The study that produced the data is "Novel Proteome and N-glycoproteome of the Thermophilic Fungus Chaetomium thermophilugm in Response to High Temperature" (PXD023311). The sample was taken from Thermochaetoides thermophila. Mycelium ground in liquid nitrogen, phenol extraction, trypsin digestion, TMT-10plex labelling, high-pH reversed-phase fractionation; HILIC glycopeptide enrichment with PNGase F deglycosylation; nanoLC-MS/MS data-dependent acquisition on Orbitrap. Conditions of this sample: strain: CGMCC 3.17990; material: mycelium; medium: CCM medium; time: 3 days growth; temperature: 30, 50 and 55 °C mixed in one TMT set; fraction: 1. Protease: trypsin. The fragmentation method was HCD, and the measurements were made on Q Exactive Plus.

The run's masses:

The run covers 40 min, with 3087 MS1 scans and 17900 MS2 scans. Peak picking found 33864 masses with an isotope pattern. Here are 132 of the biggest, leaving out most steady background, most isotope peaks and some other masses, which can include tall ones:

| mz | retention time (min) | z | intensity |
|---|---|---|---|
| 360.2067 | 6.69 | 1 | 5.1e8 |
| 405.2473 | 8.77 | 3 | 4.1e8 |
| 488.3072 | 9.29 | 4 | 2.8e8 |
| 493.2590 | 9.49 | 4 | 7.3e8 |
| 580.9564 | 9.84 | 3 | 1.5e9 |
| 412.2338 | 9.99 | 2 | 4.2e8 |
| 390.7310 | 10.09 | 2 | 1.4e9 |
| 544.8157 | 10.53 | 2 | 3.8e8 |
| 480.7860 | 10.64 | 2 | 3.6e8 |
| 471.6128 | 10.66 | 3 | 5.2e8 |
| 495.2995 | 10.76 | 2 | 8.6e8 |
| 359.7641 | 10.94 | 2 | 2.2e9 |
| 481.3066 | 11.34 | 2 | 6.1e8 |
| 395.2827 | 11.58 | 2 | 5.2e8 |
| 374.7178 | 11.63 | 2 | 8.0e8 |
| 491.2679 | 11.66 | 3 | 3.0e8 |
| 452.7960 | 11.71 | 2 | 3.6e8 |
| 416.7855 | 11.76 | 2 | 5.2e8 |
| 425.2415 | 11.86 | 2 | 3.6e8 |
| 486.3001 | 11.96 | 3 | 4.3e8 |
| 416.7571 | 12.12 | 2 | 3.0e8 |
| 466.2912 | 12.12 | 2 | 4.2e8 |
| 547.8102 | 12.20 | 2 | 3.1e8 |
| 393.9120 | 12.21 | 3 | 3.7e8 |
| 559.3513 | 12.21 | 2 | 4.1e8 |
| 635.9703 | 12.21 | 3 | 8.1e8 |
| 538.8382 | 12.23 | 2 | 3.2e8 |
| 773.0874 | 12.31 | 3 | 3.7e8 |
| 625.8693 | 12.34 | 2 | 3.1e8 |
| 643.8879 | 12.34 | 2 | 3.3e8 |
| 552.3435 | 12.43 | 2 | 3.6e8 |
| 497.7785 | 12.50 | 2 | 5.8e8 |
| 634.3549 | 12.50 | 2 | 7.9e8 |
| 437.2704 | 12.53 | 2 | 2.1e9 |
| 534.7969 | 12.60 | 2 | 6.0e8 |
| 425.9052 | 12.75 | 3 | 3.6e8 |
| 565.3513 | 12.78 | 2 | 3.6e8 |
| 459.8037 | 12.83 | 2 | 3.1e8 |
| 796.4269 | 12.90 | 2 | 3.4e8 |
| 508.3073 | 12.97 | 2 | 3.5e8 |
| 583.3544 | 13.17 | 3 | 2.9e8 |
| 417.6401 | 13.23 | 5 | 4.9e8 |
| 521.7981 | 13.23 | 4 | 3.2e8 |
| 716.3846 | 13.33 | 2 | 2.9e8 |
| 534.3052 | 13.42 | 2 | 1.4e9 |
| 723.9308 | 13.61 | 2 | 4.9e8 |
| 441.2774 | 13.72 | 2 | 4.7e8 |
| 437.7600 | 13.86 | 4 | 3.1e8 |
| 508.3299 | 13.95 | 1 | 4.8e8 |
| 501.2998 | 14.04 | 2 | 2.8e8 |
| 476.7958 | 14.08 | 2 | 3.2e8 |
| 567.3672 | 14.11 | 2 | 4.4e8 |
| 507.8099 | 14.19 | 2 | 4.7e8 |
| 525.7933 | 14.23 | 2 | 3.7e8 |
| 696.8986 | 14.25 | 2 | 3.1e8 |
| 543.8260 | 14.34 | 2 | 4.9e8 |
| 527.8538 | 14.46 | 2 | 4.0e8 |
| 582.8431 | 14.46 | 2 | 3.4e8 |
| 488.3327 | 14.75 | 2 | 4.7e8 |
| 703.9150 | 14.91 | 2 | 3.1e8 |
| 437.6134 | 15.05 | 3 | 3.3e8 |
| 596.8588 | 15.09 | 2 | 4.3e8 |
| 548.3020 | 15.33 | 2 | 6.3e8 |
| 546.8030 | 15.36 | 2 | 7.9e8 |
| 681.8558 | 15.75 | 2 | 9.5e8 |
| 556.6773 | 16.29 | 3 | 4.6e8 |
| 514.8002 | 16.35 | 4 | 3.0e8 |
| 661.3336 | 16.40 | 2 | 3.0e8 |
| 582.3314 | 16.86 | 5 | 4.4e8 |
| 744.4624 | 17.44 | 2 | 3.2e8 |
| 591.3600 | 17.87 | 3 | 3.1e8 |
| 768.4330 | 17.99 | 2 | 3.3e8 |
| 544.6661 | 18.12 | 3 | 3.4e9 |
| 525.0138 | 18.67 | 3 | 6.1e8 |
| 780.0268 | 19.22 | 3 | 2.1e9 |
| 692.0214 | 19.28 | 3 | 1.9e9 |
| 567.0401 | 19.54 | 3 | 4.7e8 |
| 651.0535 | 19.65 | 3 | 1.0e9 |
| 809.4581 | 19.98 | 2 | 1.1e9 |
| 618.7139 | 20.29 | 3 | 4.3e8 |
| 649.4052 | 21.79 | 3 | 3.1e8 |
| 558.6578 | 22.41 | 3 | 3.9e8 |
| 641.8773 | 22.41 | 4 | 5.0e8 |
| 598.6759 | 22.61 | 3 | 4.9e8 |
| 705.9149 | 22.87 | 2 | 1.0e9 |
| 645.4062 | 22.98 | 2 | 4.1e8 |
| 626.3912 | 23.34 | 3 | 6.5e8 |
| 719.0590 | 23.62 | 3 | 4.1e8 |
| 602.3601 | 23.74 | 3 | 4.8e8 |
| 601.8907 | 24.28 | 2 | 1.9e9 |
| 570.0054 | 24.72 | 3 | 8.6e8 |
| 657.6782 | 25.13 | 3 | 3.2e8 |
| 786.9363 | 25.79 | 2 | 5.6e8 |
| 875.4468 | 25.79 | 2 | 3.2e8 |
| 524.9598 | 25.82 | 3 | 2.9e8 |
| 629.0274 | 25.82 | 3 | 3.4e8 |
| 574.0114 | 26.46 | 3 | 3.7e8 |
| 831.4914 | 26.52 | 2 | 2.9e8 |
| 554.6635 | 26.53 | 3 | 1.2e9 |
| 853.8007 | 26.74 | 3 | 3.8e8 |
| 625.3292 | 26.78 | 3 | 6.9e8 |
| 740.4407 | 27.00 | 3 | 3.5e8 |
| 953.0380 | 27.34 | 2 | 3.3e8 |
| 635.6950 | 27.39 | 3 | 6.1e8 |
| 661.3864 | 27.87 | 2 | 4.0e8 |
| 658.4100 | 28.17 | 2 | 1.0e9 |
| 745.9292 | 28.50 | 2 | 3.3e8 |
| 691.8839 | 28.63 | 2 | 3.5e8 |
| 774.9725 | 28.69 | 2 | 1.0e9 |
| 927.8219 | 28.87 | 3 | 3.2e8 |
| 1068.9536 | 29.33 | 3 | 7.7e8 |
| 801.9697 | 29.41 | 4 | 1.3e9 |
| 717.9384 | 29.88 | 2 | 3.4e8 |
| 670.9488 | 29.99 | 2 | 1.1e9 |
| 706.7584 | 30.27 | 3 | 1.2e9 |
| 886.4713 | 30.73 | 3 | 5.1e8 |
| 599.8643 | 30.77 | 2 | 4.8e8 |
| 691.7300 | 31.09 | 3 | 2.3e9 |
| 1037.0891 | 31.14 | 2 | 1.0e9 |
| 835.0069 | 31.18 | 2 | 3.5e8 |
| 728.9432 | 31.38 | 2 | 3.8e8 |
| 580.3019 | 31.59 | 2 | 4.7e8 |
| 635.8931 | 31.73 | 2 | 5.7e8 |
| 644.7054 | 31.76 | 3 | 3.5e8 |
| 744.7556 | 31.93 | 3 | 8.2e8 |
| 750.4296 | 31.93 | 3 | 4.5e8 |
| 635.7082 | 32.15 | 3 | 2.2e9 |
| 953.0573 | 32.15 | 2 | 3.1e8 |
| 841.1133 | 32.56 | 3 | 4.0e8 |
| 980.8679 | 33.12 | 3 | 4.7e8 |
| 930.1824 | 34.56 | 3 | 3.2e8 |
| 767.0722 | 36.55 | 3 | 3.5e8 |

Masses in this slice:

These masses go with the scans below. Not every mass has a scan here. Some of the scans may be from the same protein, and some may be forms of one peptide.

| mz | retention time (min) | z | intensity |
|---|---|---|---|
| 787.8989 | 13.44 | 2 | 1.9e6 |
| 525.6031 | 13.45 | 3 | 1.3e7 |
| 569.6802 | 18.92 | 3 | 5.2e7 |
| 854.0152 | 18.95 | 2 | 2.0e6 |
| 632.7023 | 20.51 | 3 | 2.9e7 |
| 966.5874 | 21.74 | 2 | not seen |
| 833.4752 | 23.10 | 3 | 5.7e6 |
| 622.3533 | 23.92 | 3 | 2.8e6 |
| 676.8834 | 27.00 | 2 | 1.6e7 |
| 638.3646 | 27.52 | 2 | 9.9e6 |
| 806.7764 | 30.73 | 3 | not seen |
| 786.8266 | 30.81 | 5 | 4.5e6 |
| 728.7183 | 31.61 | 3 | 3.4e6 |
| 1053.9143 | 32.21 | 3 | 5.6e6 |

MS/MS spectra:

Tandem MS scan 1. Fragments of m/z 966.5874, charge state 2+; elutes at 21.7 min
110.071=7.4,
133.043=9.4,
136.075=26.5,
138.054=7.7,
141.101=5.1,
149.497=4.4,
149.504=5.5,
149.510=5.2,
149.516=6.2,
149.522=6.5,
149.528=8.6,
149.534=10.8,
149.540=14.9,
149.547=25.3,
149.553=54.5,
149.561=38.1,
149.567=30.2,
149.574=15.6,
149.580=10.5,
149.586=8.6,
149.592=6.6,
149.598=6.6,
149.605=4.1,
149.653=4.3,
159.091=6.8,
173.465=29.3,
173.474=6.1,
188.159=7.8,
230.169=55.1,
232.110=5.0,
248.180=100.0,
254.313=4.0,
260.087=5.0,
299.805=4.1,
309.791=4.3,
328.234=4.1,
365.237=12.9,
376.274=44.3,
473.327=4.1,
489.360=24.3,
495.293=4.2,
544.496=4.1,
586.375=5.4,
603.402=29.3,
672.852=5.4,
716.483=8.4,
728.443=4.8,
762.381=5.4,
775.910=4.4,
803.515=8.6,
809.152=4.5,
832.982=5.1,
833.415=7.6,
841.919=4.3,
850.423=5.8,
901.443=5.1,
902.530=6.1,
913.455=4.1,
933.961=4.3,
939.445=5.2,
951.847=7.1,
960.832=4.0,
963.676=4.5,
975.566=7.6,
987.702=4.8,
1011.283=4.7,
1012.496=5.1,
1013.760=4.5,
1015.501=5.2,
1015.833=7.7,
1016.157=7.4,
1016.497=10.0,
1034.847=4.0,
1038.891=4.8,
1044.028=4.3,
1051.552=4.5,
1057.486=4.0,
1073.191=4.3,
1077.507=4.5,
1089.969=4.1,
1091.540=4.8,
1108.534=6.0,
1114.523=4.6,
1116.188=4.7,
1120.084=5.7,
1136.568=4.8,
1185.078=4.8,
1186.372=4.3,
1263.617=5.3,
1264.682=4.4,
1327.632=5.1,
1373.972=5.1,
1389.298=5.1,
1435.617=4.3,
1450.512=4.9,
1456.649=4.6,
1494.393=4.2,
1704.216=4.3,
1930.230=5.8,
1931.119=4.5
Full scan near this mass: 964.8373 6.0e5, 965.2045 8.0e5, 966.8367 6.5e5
Rank 1: no reliable match

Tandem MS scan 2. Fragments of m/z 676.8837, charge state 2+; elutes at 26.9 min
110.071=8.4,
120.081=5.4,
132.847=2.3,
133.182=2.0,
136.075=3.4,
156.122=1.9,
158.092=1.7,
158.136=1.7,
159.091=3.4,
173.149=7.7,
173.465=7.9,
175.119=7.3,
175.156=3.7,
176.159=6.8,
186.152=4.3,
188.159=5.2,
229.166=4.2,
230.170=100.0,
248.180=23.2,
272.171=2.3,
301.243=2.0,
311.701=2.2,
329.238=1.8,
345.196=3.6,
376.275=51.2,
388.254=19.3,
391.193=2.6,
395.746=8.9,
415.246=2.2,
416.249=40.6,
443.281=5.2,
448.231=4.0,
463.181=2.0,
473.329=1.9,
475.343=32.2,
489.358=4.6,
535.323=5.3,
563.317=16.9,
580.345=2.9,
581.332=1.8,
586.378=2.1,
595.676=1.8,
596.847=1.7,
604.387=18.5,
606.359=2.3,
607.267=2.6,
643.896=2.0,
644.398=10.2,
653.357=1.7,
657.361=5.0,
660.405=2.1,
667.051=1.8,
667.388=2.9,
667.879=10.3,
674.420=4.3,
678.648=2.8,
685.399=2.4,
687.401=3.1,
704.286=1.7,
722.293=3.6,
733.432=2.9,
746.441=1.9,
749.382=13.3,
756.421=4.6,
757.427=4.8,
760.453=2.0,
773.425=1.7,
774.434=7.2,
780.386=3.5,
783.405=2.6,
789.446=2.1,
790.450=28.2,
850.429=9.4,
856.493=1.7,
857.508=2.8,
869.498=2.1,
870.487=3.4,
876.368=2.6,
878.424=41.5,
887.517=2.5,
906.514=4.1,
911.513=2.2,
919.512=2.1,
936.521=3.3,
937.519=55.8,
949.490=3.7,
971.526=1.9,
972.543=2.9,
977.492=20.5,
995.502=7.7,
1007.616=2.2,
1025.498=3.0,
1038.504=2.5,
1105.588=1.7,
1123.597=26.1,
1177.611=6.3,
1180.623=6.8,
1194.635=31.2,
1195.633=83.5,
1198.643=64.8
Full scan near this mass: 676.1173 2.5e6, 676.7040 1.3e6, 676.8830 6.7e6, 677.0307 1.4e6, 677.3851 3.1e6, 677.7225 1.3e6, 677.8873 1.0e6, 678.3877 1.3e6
Rank 1: [TMT6plex]-WFDAEVK[TMT6plex] (prob. 95%)
Peak labels:
m/z 376.275: y_1
m/z 475.343: y_2
m/z 604.387: y_3
m/z 790.450: y_5
m/z 937.519: y_6
m/z 416.249: b_1
m/z 563.317: b_2
m/z 749.382: b_4
m/z 878.424: b_5
m/z 977.492: b_6
m/z 586.378: y_3-H2O
m/z 773.425: y_5-NH3
m/z 919.512: y_6-H2O
m/z 388.254: a_1
m/z 535.323: a_2
m/z 850.429: a_5
m/z 667.879: parent-H2O²⁺
m/z 463.181: FDAE internal
m/z 120.081: Imm-F
m/z 159.091: Imm-W
m/z 230.170: intact tag

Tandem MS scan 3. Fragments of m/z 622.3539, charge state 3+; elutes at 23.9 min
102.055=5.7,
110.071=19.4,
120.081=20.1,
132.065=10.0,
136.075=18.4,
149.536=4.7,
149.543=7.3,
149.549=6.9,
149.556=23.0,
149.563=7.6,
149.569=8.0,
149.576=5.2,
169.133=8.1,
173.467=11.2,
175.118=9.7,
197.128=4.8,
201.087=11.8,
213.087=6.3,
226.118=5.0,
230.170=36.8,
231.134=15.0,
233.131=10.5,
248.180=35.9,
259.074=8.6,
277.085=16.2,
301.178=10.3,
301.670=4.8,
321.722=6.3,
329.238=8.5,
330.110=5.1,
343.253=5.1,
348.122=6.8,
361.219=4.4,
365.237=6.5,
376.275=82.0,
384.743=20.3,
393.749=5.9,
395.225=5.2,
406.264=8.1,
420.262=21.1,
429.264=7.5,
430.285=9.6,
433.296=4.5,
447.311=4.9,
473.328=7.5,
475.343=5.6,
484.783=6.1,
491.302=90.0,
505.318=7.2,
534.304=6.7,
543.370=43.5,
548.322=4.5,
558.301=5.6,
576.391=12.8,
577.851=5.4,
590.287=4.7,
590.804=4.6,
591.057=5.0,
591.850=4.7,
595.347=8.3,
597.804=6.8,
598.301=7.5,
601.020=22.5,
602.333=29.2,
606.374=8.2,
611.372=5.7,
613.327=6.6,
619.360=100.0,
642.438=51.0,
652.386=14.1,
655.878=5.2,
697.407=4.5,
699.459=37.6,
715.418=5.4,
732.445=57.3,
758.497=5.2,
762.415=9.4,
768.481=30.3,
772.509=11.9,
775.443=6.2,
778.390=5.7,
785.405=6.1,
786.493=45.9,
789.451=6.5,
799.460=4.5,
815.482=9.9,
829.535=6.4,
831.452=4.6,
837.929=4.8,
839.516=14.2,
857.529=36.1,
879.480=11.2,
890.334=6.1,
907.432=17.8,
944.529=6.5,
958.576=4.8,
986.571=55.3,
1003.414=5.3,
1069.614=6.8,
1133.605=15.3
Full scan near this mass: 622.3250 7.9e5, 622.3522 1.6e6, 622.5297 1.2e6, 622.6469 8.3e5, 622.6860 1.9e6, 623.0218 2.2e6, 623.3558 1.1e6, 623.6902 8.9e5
Rank 1: [TMT6plex]-VTLVGSAEM[Oxidation]LQDK[TMT6plex] (prob. 99%)
Peak labels:
m/z 376.275: y_1
m/z 491.302: y_2
m/z 619.360: y_3
m/z 732.445: y_4
m/z 879.480: y_5
m/z 329.238: b_1
m/z 430.285: b_2
m/z 543.370: b_3
m/z 642.438: b_4
m/z 699.459: b_5
m/z 786.493: b_6
m/z 857.529: b_7
m/z 986.571: b_8
m/z 1133.605: b_9
m/z 602.333: y_3-NH3
m/z 301.178: y_3-H2O²⁺
m/z 301.670: y_3-NH3²⁺
m/z 715.418: y_4-NH3
m/z 815.482: y_5-CH4SO
m/z 944.529: y_6-CH4SO
m/z 768.481: b_6-H2O
m/z 839.516: b_7-H2O
m/z 1069.614: b_9-CH4SO
m/z 758.497: a_6
m/z 829.535: a_7
m/z 958.576: a_8
m/z 601.020: parent-CH4SO³⁺
m/z 201.087: AE internal
m/z 259.074: EM[Oxidation]-H2O internal
m/z 277.085: EM[Oxidation] internal
m/z 330.110: AEM[Oxidation]-H2O internal
m/z 348.122: AEM[Oxidation] internal
m/z 102.055: Imm-E
m/z 230.170: intact tag

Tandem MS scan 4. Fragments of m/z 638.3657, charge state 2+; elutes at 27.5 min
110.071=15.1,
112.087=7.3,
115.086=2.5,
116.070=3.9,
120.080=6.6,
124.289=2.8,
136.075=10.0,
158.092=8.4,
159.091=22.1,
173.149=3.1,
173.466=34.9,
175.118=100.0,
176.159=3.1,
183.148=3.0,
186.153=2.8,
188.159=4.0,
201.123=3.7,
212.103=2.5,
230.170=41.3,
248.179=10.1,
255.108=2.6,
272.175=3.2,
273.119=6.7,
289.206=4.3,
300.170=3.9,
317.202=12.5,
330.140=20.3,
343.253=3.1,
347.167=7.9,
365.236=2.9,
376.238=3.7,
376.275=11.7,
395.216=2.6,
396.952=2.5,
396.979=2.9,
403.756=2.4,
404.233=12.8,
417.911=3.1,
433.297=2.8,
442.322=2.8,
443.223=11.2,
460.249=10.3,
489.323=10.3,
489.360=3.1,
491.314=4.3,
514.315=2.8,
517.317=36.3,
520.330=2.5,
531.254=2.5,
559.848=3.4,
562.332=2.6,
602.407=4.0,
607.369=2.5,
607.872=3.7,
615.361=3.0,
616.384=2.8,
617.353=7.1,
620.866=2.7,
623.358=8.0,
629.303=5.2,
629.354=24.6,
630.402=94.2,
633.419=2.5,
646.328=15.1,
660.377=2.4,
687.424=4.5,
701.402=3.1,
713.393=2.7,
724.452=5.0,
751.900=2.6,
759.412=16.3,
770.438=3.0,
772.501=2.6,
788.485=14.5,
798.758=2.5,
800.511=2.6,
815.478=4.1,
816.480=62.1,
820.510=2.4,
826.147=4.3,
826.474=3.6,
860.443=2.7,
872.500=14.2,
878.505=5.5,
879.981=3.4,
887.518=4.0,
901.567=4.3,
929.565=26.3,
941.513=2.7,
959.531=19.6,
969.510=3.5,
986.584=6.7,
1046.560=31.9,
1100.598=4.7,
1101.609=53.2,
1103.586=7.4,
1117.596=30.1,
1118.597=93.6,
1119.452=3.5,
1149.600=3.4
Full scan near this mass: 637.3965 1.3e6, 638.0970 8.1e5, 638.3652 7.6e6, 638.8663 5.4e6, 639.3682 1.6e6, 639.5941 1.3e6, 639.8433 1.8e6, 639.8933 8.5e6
Rank 1: [TMT6plex]-SSLLWIGDR (prob. 99%)
Peak labels:
m/z 175.118: y_1
m/z 347.167: y_3
m/z 460.249: y_4
m/z 646.328: y_5
m/z 759.412: y_6
m/z 872.500: y_7
m/z 959.531: y_8
m/z 317.202: b_1
m/z 404.233: b_2
m/z 517.317: b_3
m/z 630.402: b_4
m/z 816.480: b_5
m/z 929.565: b_6
m/z 986.584: b_7
m/z 1101.609: b_8
m/z 158.092: y_1-NH3
m/z 273.119: y_2-NH3
m/z 330.140: y_3-NH3
m/z 443.223: y_4-NH3
m/z 629.303: y_5-NH3
m/z 941.513: y_8-H2O
m/z 289.206: a_1
m/z 376.238: a_2
m/z 489.323: a_3
m/z 602.407: a_4
m/z 788.485: a_5
m/z 901.567: a_6
m/z 629.354: parent-H2O²⁺
m/z 201.123: SL internal
m/z 272.175: LW-CO internal
m/z 300.170: LW internal
m/z 112.087: Imm-R-NH3
m/z 159.091: Imm-W
m/z 230.170: intact tag

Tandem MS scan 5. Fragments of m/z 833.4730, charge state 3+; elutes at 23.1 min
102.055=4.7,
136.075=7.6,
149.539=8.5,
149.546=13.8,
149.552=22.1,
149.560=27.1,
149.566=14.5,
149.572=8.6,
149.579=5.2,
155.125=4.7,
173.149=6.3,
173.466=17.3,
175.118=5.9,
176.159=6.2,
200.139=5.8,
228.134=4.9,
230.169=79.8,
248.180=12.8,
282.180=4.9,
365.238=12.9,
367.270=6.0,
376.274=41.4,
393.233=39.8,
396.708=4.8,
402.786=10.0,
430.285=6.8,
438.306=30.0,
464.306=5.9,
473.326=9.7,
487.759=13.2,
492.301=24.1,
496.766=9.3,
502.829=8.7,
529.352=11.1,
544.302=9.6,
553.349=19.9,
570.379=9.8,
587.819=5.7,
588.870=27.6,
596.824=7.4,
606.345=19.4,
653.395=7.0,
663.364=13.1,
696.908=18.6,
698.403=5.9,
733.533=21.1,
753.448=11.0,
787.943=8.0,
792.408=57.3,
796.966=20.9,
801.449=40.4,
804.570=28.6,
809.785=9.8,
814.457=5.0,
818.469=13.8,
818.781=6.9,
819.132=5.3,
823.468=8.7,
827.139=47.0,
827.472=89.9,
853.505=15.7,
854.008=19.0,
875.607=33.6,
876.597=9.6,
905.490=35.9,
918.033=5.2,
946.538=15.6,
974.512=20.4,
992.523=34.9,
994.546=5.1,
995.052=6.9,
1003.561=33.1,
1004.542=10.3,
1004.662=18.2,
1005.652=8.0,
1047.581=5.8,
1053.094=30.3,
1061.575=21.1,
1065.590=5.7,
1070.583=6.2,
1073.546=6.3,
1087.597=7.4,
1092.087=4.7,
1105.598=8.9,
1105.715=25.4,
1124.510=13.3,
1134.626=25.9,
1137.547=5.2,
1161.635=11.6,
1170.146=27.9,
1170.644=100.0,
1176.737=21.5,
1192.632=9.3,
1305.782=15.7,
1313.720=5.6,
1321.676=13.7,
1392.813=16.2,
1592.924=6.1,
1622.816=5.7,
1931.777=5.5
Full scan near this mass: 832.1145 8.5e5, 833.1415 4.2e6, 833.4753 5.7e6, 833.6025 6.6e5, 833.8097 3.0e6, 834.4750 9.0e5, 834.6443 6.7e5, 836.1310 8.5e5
Rank 1: [TMT6plex]-YVNGELSLSEATEAAK[TMT6plex]K[TMT6plex] as its M+1 isotope (prob. 99%)
Peak labels:
m/z 376.274: y_1
m/z 733.533: y_2
m/z 367.270: y_2²⁺
m/z 804.570: y_3
m/z 402.786: y_3²⁺
m/z 875.607: y_4
m/z 438.306: y_4²⁺
m/z 502.829: y_5²⁺
m/z 553.349: y_6²⁺
m/z 1176.737: y_7
m/z 588.870: y_7²⁺
m/z 1305.782: y_8
m/z 653.395: y_8²⁺
m/z 1392.813: y_9
m/z 696.908: y_9²⁺
m/z 753.448: y_10²⁺
m/z 1592.924: y_11
m/z 796.966: y_11²⁺
m/z 853.505: y_12²⁺
m/z 918.033: y_13²⁺
m/z 946.538: y_14²⁺
m/z 1003.561: y_15²⁺
m/z 1053.094: y_16²⁺
m/z 393.233: b_1
m/z 492.301: b_2
m/z 606.345: b_3
m/z 663.364: b_4
m/z 792.408: b_5
m/z 905.490: b_6
m/z 992.523: b_7
m/z 1105.598: b_8
m/z 1192.632: b_9
m/z 1321.676: b_10
m/z 1622.816: b_13
m/z 1061.575: b_16²⁺
m/z 994.546: y_15-H2O²⁺
m/z 995.052: y_15-NH3²⁺
m/z 974.512: b_7-H2O
m/z 1087.597: b_8-H2O
m/z 365.238: a_1
m/z 464.306: a_2
m/z 827.139: parent-H2O³⁺
m/z 827.472: parent-NH3³⁺
m/z 102.055: Imm-E
m/z 136.075: Imm-Y
m/z 230.169: intact tag
m/z 854.008: y_12²⁺ isotope

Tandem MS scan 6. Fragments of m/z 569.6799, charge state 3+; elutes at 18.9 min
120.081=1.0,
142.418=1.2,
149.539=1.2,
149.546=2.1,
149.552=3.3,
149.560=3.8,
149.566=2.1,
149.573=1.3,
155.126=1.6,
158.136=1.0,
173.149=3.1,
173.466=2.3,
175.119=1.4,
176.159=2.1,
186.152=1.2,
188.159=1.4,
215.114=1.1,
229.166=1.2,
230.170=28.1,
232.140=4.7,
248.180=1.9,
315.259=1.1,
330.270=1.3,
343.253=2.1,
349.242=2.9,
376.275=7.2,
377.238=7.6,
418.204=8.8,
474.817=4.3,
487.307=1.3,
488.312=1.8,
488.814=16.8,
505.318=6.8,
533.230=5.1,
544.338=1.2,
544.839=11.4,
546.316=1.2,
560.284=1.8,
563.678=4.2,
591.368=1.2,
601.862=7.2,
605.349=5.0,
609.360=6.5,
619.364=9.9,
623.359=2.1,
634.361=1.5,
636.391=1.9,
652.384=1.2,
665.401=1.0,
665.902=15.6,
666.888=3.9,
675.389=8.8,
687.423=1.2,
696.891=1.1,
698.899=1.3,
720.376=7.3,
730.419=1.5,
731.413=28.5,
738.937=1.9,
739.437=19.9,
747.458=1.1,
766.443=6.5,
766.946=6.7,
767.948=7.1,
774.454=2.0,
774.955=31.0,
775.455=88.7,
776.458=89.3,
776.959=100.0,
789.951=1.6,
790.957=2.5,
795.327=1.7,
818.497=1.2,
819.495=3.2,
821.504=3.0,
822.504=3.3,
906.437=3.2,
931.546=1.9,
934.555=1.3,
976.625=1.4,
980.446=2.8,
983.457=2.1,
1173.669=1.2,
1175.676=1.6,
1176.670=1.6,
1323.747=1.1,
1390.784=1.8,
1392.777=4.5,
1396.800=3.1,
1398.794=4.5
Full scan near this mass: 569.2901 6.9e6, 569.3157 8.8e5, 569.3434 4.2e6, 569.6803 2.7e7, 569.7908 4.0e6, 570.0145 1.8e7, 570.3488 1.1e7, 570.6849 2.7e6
Rank 1: [TMT6plex]-FLEK[TMT6plex]PEEK[TMT6plex] (prob. 99%)
Peak labels:
m/z 376.275: y_1
m/z 505.318: y_2
m/z 634.361: y_3
m/z 731.413: y_4
m/z 544.839: y_5²⁺
m/z 609.360: y_6²⁺
m/z 665.902: y_7²⁺
m/z 377.238: b_1
m/z 619.364: b_3
m/z 976.625: b_4
m/z 488.814: b_4²⁺
m/z 601.862: b_6²⁺
m/z 487.307: y_2-H2O
m/z 349.242: a_1
m/z 591.368: a_3
m/z 563.678: parent-H2O³⁺
m/z 120.081: Imm-F
m/z 230.170: intact tag

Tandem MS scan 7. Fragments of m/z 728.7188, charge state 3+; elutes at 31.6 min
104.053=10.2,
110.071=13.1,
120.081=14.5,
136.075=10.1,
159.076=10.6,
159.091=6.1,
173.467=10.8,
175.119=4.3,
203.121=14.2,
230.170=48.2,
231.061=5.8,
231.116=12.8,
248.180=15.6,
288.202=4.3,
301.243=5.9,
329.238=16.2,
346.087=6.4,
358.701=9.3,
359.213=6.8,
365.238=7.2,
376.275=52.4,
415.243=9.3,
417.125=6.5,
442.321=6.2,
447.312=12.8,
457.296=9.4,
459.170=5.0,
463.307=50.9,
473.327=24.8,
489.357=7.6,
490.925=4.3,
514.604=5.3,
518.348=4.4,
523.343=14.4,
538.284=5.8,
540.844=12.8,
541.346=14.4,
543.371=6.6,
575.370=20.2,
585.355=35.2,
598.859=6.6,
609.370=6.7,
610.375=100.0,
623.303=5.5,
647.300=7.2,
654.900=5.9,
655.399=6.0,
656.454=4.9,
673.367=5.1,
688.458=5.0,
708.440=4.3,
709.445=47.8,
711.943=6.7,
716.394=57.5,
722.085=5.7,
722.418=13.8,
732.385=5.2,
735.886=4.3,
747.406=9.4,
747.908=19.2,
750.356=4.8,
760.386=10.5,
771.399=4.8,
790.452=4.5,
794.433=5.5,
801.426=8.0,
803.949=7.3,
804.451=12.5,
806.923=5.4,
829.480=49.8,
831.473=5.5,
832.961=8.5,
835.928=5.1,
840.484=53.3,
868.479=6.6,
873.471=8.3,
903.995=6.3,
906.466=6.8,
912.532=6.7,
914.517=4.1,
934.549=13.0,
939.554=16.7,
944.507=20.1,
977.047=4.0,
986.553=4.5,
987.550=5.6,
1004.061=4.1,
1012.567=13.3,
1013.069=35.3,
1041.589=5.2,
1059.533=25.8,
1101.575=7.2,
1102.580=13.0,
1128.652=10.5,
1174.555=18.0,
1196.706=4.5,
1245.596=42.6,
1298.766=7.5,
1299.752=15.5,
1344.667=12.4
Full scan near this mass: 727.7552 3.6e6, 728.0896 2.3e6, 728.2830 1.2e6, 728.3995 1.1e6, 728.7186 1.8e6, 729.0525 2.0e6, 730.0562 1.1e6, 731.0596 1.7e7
Rank 1: [TMT6plex]-VQQMIDDN[Deamidated]AVMVFSK[TMT6plex] (prob. 99%)
Peak labels:
m/z 376.275: y_1
m/z 463.307: y_2
m/z 610.375: y_3
m/z 709.445: y_4
m/z 840.484: y_5
m/z 939.554: y_6
m/z 329.238: b_1
m/z 457.296: b_2
m/z 585.355: b_3
m/z 716.394: b_4
m/z 829.480: b_5
m/z 944.507: b_6
m/z 1059.533: b_7
m/z 1174.555: b_8
m/z 1245.596: b_9
m/z 1344.667: b_10
m/z 301.243: a_1
m/z 203.121: VM-CO internal
m/z 231.061: DD internal
m/z 231.116: VM internal
m/z 346.087: DDN[Deamidated] internal
m/z 417.125: DDN[Deamidated]A internal
m/z 459.170: IDDN[Deamidated] internal
m/z 104.053: Imm-M
m/z 120.081: Imm-F
m/z 230.170: intact tag

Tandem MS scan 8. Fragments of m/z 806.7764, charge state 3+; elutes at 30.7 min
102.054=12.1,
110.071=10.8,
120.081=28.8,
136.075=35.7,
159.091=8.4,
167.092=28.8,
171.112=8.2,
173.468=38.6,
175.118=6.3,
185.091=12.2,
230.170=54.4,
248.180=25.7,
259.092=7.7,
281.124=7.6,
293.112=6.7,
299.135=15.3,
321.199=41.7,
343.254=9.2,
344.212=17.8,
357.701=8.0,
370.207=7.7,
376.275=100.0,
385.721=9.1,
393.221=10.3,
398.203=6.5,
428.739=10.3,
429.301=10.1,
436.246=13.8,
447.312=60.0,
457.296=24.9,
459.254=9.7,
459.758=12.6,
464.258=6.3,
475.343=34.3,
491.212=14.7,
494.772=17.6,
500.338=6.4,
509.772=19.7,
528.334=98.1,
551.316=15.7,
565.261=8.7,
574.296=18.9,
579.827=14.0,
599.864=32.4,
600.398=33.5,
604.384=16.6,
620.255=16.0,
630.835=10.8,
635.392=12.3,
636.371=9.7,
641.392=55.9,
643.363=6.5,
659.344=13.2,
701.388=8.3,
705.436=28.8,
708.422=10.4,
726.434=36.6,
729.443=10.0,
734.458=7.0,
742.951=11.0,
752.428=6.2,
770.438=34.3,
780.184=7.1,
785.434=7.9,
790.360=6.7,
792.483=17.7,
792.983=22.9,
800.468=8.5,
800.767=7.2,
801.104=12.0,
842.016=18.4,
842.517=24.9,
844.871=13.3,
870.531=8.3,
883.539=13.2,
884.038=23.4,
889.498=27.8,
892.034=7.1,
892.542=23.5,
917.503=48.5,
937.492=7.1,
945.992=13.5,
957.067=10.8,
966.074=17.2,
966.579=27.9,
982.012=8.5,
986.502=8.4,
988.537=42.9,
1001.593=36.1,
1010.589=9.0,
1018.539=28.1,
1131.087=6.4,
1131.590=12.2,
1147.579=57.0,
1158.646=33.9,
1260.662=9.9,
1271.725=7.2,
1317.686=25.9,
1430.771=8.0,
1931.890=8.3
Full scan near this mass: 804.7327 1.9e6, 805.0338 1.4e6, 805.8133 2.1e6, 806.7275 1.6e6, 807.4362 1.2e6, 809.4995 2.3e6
Rank 1: [TMT6plex]-NLAPTYEELGLAFEH[Carbamidomethyl]AK[TMT6plex] (prob. 90%)
Peak labels:
m/z 376.275: y_1
m/z 447.312: y_2
m/z 641.392: y_3
m/z 321.199: y_3²⁺
m/z 770.438: y_4
m/z 385.721: y_4²⁺
m/z 917.503: y_5
m/z 459.254: y_5²⁺
m/z 988.537: y_6
m/z 494.772: y_6²⁺
m/z 551.316: y_7²⁺
m/z 1158.646: y_8
m/z 579.827: y_8²⁺
m/z 1271.725: y_9
m/z 636.371: y_9²⁺
m/z 945.992: y_14²⁺
m/z 344.212: b_1
m/z 457.296: b_2
m/z 528.334: b_3
m/z 726.434: b_5
m/z 889.498: b_6
m/z 1018.539: b_7
m/z 1147.579: b_8
m/z 1260.662: b_9
m/z 1317.686: b_10
m/z 1430.771: b_11
m/z 986.502: b_15²⁺
m/z 752.428: y_4-H2O
m/z 708.422: b_5-H2O
m/z 429.301: a_2
m/z 500.338: a_3
m/z 800.767: parent-H2O³⁺
m/z 801.104: parent-NH3³⁺
m/z 171.112: LG internal
m/z 259.092: EE internal
m/z 293.112: YE internal
m/z 491.212: PTYE internal
m/z 620.255: PTYEE internal
m/z 102.054: Imm-E
m/z 110.071: Imm-H
m/z 120.081: Imm-F
m/z 136.075: Imm-Y
m/z 230.170: intact tag

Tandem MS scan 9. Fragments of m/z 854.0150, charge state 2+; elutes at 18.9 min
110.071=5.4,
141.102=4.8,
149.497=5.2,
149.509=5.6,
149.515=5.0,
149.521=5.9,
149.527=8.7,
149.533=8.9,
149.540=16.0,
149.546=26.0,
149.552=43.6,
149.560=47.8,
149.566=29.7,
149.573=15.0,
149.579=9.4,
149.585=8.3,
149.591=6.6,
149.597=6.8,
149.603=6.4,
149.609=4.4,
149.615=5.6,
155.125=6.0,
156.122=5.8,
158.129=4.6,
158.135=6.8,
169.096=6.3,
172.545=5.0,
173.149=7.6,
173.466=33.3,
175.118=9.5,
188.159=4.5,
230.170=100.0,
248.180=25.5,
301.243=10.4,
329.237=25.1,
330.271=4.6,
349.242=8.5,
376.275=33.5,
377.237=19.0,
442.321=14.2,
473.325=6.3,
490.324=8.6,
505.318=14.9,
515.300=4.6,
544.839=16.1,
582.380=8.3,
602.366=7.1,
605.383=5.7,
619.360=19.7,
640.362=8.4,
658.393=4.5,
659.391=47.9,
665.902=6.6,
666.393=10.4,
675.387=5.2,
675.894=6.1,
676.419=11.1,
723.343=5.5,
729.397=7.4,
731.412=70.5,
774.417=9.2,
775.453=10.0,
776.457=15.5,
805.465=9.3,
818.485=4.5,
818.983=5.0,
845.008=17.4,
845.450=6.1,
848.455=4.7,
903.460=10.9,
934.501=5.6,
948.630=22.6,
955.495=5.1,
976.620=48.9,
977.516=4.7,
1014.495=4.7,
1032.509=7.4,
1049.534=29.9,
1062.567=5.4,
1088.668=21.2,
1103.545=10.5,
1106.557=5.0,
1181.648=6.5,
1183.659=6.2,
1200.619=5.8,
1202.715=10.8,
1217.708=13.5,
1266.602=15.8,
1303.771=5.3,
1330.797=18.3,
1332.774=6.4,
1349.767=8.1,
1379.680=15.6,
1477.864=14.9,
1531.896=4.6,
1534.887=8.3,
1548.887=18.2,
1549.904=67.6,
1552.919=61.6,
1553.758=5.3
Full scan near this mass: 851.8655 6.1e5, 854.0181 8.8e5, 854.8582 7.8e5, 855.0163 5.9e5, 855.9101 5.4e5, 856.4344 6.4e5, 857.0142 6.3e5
Same neutral mass as scan 6, at another charge and at about the same time. Shared peaks include scan 6's b_1, b_3, b_4, y_1, y_2, y_4, y_5²⁺ and y_7²⁺.
Rank 1: [TMT6plex]-FLEK[TMT6plex]PEEK[TMT6plex] (prob. 99%)
Peak labels:
m/z 376.275: y_1
m/z 505.318: y_2
m/z 731.412: y_4
m/z 1088.668: y_5
m/z 544.839: y_5²⁺
m/z 1217.708: y_6
m/z 1330.797: y_7
m/z 665.902: y_7²⁺
m/z 377.237: b_1
m/z 490.324: b_2
m/z 619.360: b_3
m/z 976.620: b_4
m/z 1202.715: b_6
m/z 349.242: a_1
m/z 948.630: a_4
m/z 845.008: parent-H2O²⁺
m/z 230.170: intact tag
Probable second peptide in the scan: [TMT6plex]-VIYAEEDGPEK[TMT6plex], 2+, precursor 854.46. Ions: b_2 442.321, y_3 602.366, b_3 605.383, y_4 659.391, b_4 676.419, y_5 774.417, b_5 805.465, y_6 903.460, b_6 934.501, y_7 1032.509, b_7 1049.534, y_8 1103.545, b_8 1106.557, y_9 1266.602, y_10 1379.680

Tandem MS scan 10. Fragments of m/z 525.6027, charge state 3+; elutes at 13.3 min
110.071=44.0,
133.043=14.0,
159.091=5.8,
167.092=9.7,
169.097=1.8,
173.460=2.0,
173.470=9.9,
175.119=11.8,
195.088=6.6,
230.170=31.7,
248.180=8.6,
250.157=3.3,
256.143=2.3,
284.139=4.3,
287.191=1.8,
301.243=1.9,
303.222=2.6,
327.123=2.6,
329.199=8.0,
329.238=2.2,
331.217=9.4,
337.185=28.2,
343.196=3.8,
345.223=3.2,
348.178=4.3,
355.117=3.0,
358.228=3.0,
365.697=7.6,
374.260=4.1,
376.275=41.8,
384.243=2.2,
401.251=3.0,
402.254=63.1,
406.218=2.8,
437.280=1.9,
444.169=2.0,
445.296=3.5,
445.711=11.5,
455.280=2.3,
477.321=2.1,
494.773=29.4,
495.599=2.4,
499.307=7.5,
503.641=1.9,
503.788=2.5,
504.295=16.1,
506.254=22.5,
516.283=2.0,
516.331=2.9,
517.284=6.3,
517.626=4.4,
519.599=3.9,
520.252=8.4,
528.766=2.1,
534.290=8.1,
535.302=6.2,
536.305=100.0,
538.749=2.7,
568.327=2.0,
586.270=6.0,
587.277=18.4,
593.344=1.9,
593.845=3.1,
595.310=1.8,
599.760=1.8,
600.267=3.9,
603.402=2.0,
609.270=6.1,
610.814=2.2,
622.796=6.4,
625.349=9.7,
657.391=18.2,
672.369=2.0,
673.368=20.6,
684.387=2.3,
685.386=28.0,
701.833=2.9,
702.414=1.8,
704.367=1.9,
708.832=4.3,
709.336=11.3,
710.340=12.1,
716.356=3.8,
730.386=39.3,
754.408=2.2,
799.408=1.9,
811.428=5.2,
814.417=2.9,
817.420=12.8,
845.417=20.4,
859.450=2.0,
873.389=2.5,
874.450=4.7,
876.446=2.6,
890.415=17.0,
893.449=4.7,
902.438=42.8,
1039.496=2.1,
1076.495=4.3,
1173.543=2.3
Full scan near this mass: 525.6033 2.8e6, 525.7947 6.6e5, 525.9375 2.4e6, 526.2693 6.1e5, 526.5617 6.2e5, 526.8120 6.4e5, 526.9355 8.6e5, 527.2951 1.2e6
Rank 1: [TMT6plex]-TAPWC[Carbamidomethyl]GHC[Carbamidomethyl]K[TMT6plex] (prob. 99%)
Peak labels:
m/z 376.275: y_1
m/z 536.305: y_2
m/z 673.368: y_3
m/z 337.185: y_3²⁺
m/z 730.386: y_4
m/z 365.697: y_4²⁺
m/z 890.415: y_5
m/z 445.711: y_5²⁺
m/z 1076.495: y_6
m/z 538.749: y_6²⁺
m/z 1173.543: y_7
m/z 587.277: y_7²⁺
m/z 622.796: y_8²⁺
m/z 331.217: b_1
m/z 402.254: b_2
m/z 499.307: b_3
m/z 685.386: b_4
m/z 845.417: b_5
m/z 902.438: b_6
m/z 1039.496: b_7
m/z 520.252: b_7²⁺
m/z 600.267: b_8²⁺
m/z 873.389: y_5-NH3
m/z 384.243: b_2-H2O
m/z 303.222: a_1
m/z 374.260: a_2
m/z 657.391: a_4
m/z 817.420: a_5
m/z 519.599: parent-H2O³⁺
m/z 167.092: GH-CO internal
m/z 169.097: AP internal
m/z 195.088: GH internal
m/z 256.143: PW-CO internal
m/z 284.139: PW internal
m/z 355.117: C[Carbamidomethyl]GH internal
m/z 444.169: PWC[Carbamidomethyl] internal
m/z 110.071: Imm-H
m/z 133.043: Imm-C(cam)
m/z 159.091: Imm-W
m/z 230.170: intact tag

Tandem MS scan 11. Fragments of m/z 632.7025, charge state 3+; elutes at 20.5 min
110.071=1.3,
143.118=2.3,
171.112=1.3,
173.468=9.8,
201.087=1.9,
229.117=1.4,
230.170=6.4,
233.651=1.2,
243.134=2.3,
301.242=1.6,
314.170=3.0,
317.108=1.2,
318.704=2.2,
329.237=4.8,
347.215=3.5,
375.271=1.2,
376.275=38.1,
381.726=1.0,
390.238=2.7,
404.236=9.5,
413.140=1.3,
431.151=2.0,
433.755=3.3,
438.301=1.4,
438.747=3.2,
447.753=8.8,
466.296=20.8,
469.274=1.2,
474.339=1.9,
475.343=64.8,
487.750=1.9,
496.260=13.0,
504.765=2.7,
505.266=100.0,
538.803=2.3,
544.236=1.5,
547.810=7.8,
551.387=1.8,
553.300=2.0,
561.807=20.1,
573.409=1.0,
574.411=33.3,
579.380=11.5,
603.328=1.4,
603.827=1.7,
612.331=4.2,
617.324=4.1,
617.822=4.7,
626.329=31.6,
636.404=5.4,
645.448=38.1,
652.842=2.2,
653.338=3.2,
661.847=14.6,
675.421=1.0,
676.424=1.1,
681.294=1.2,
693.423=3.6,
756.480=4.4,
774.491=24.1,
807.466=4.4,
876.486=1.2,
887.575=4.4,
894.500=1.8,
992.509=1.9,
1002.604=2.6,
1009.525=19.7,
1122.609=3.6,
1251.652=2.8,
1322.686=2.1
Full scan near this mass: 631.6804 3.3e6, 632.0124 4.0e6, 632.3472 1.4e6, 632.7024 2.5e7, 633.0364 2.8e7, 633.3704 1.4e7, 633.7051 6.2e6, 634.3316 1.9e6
Rank 1: [TMT6plex]-VHIGGNSDLEAVVK[TMT6plex] (prob. 99%)
Peak labels:
m/z 376.275: y_1
m/z 475.343: y_2
m/z 574.411: y_3
m/z 645.448: y_4
m/z 774.491: y_5
m/z 887.575: y_6
m/z 1002.604: y_7
m/z 329.237: b_1
m/z 466.296: b_2
m/z 233.651: b_2²⁺
m/z 579.380: b_3
m/z 636.404: b_4
m/z 318.704: b_4²⁺
m/z 693.423: b_5
m/z 347.215: b_5²⁺
m/z 807.466: b_6
m/z 404.236: b_6²⁺
m/z 894.500: b_7
m/z 447.753: b_7²⁺
m/z 1009.525: b_8
m/z 505.266: b_8²⁺
m/z 1122.609: b_9
m/z 561.807: b_9²⁺
m/z 1251.652: b_10
m/z 626.329: b_10²⁺
m/z 1322.686: b_11
m/z 661.847: b_11²⁺
m/z 756.480: y_5-H2O
m/z 876.486: b_7-H2O
m/z 438.747: b_7-H2O²⁺
m/z 496.260: b_8-H2O²⁺
m/z 617.324: b_10-H2O²⁺
m/z 652.842: b_11-H2O²⁺
m/z 653.338: b_11-NH3²⁺
m/z 301.242: a_1
m/z 438.301: a_2
m/z 551.387: a_3
m/z 143.118: IG-CO internal
m/z 171.112: IG internal
m/z 201.087: EA internal
m/z 229.117: DL internal
m/z 243.134: LE internal
m/z 314.170: LEA internal
m/z 317.108: NSD internal
m/z 110.071: Imm-H
m/z 230.170: intact tag
m/z 617.822: b_10-H2O²⁺ isotope

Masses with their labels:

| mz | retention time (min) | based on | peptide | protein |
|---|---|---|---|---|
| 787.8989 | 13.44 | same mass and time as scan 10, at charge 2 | [TMT6plex]-TAPWC[Carbamidomethyl]GHC[Carbamidomethyl]K[TMT6plex] | protein disulfide-isomerase (G0SGB6) |
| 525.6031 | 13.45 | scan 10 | [TMT6plex]-TAPWC[Carbamidomethyl]GHC[Carbamidomethyl]K[TMT6plex] | protein disulfide-isomerase (G0SGB6) |
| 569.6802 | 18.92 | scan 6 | [TMT6plex]-FLEK[TMT6plex]PEEK[TMT6plex] | protein disulfide-isomerase (G0SGB6) |
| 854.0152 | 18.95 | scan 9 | [TMT6plex]-FLEK[TMT6plex]PEEK[TMT6plex] | protein disulfide-isomerase (G0SGB6) |
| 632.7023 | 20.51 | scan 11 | [TMT6plex]-VHIGGNSDLEAVVK[TMT6plex] | Glutaredoxin domain-containing protein (G0SH63) |
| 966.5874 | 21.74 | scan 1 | not assigned | - |
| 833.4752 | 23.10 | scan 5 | [TMT6plex]-YVNGELSLSEATEAAK[TMT6plex]K[TMT6plex] as its M+1 isotope | protein disulfide-isomerase (G0SGB6) |
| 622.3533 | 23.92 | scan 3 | [TMT6plex]-VTLVGSAEM[Oxidation]LQDK[TMT6plex] | Dolichyl-diphosphooligosaccharide--protein glycosyltransferase subunit WBP1 (G0RZZ1) |
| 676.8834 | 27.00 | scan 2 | [TMT6plex]-WFDAEVK[TMT6plex] | Dolichyl-diphosphooligosaccharide--protein glycosyltransferase subunit WBP1 (G0RZZ1) |
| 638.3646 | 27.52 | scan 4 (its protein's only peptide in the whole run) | [TMT6plex]-SSLLWIGDR | Alpha/beta hydrolase fold-3 domain-containing protein (G0S2V0) (rests on one peptide) |
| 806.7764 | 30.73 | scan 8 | [TMT6plex]-NLAPTYEELGLAFEH[Carbamidomethyl]AK[TMT6plex] | protein disulfide-isomerase (G0SGB6) |
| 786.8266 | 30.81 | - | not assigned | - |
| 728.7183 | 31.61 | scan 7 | [TMT6plex]-VQQMIDDN[Deamidated]AVMVFSK[TMT6plex] | Glutaredoxin domain-containing protein (G0SH63) |
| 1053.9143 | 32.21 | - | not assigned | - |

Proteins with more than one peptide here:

- Scans 2 and 3: 2 peptides of Dolichyl-diphosphooligosaccharide--protein glycosyltransferase subunit WBP1 (CTHT_0008130, G0RZZ1, Chaetomium thermophilum). These scans cover residues 253-272 of its 476 residues.
- Scans 5, 6, 8, 9 and 10: 4 peptides of protein disulfide-isomerase (CTHT_0065740, G0SGB6, Chaetomium thermophilum). These scans cover residues 55-71, 166-174, 277-293 and 358-365 of its 372 residues.
- Scans 7 and 11: 2 peptides of Glutaredoxin domain-containing protein (CTHT_0068860, G0SH63, Chaetomium thermophilum). These scans cover residues 8-22 and 77-90 of its 108 residues.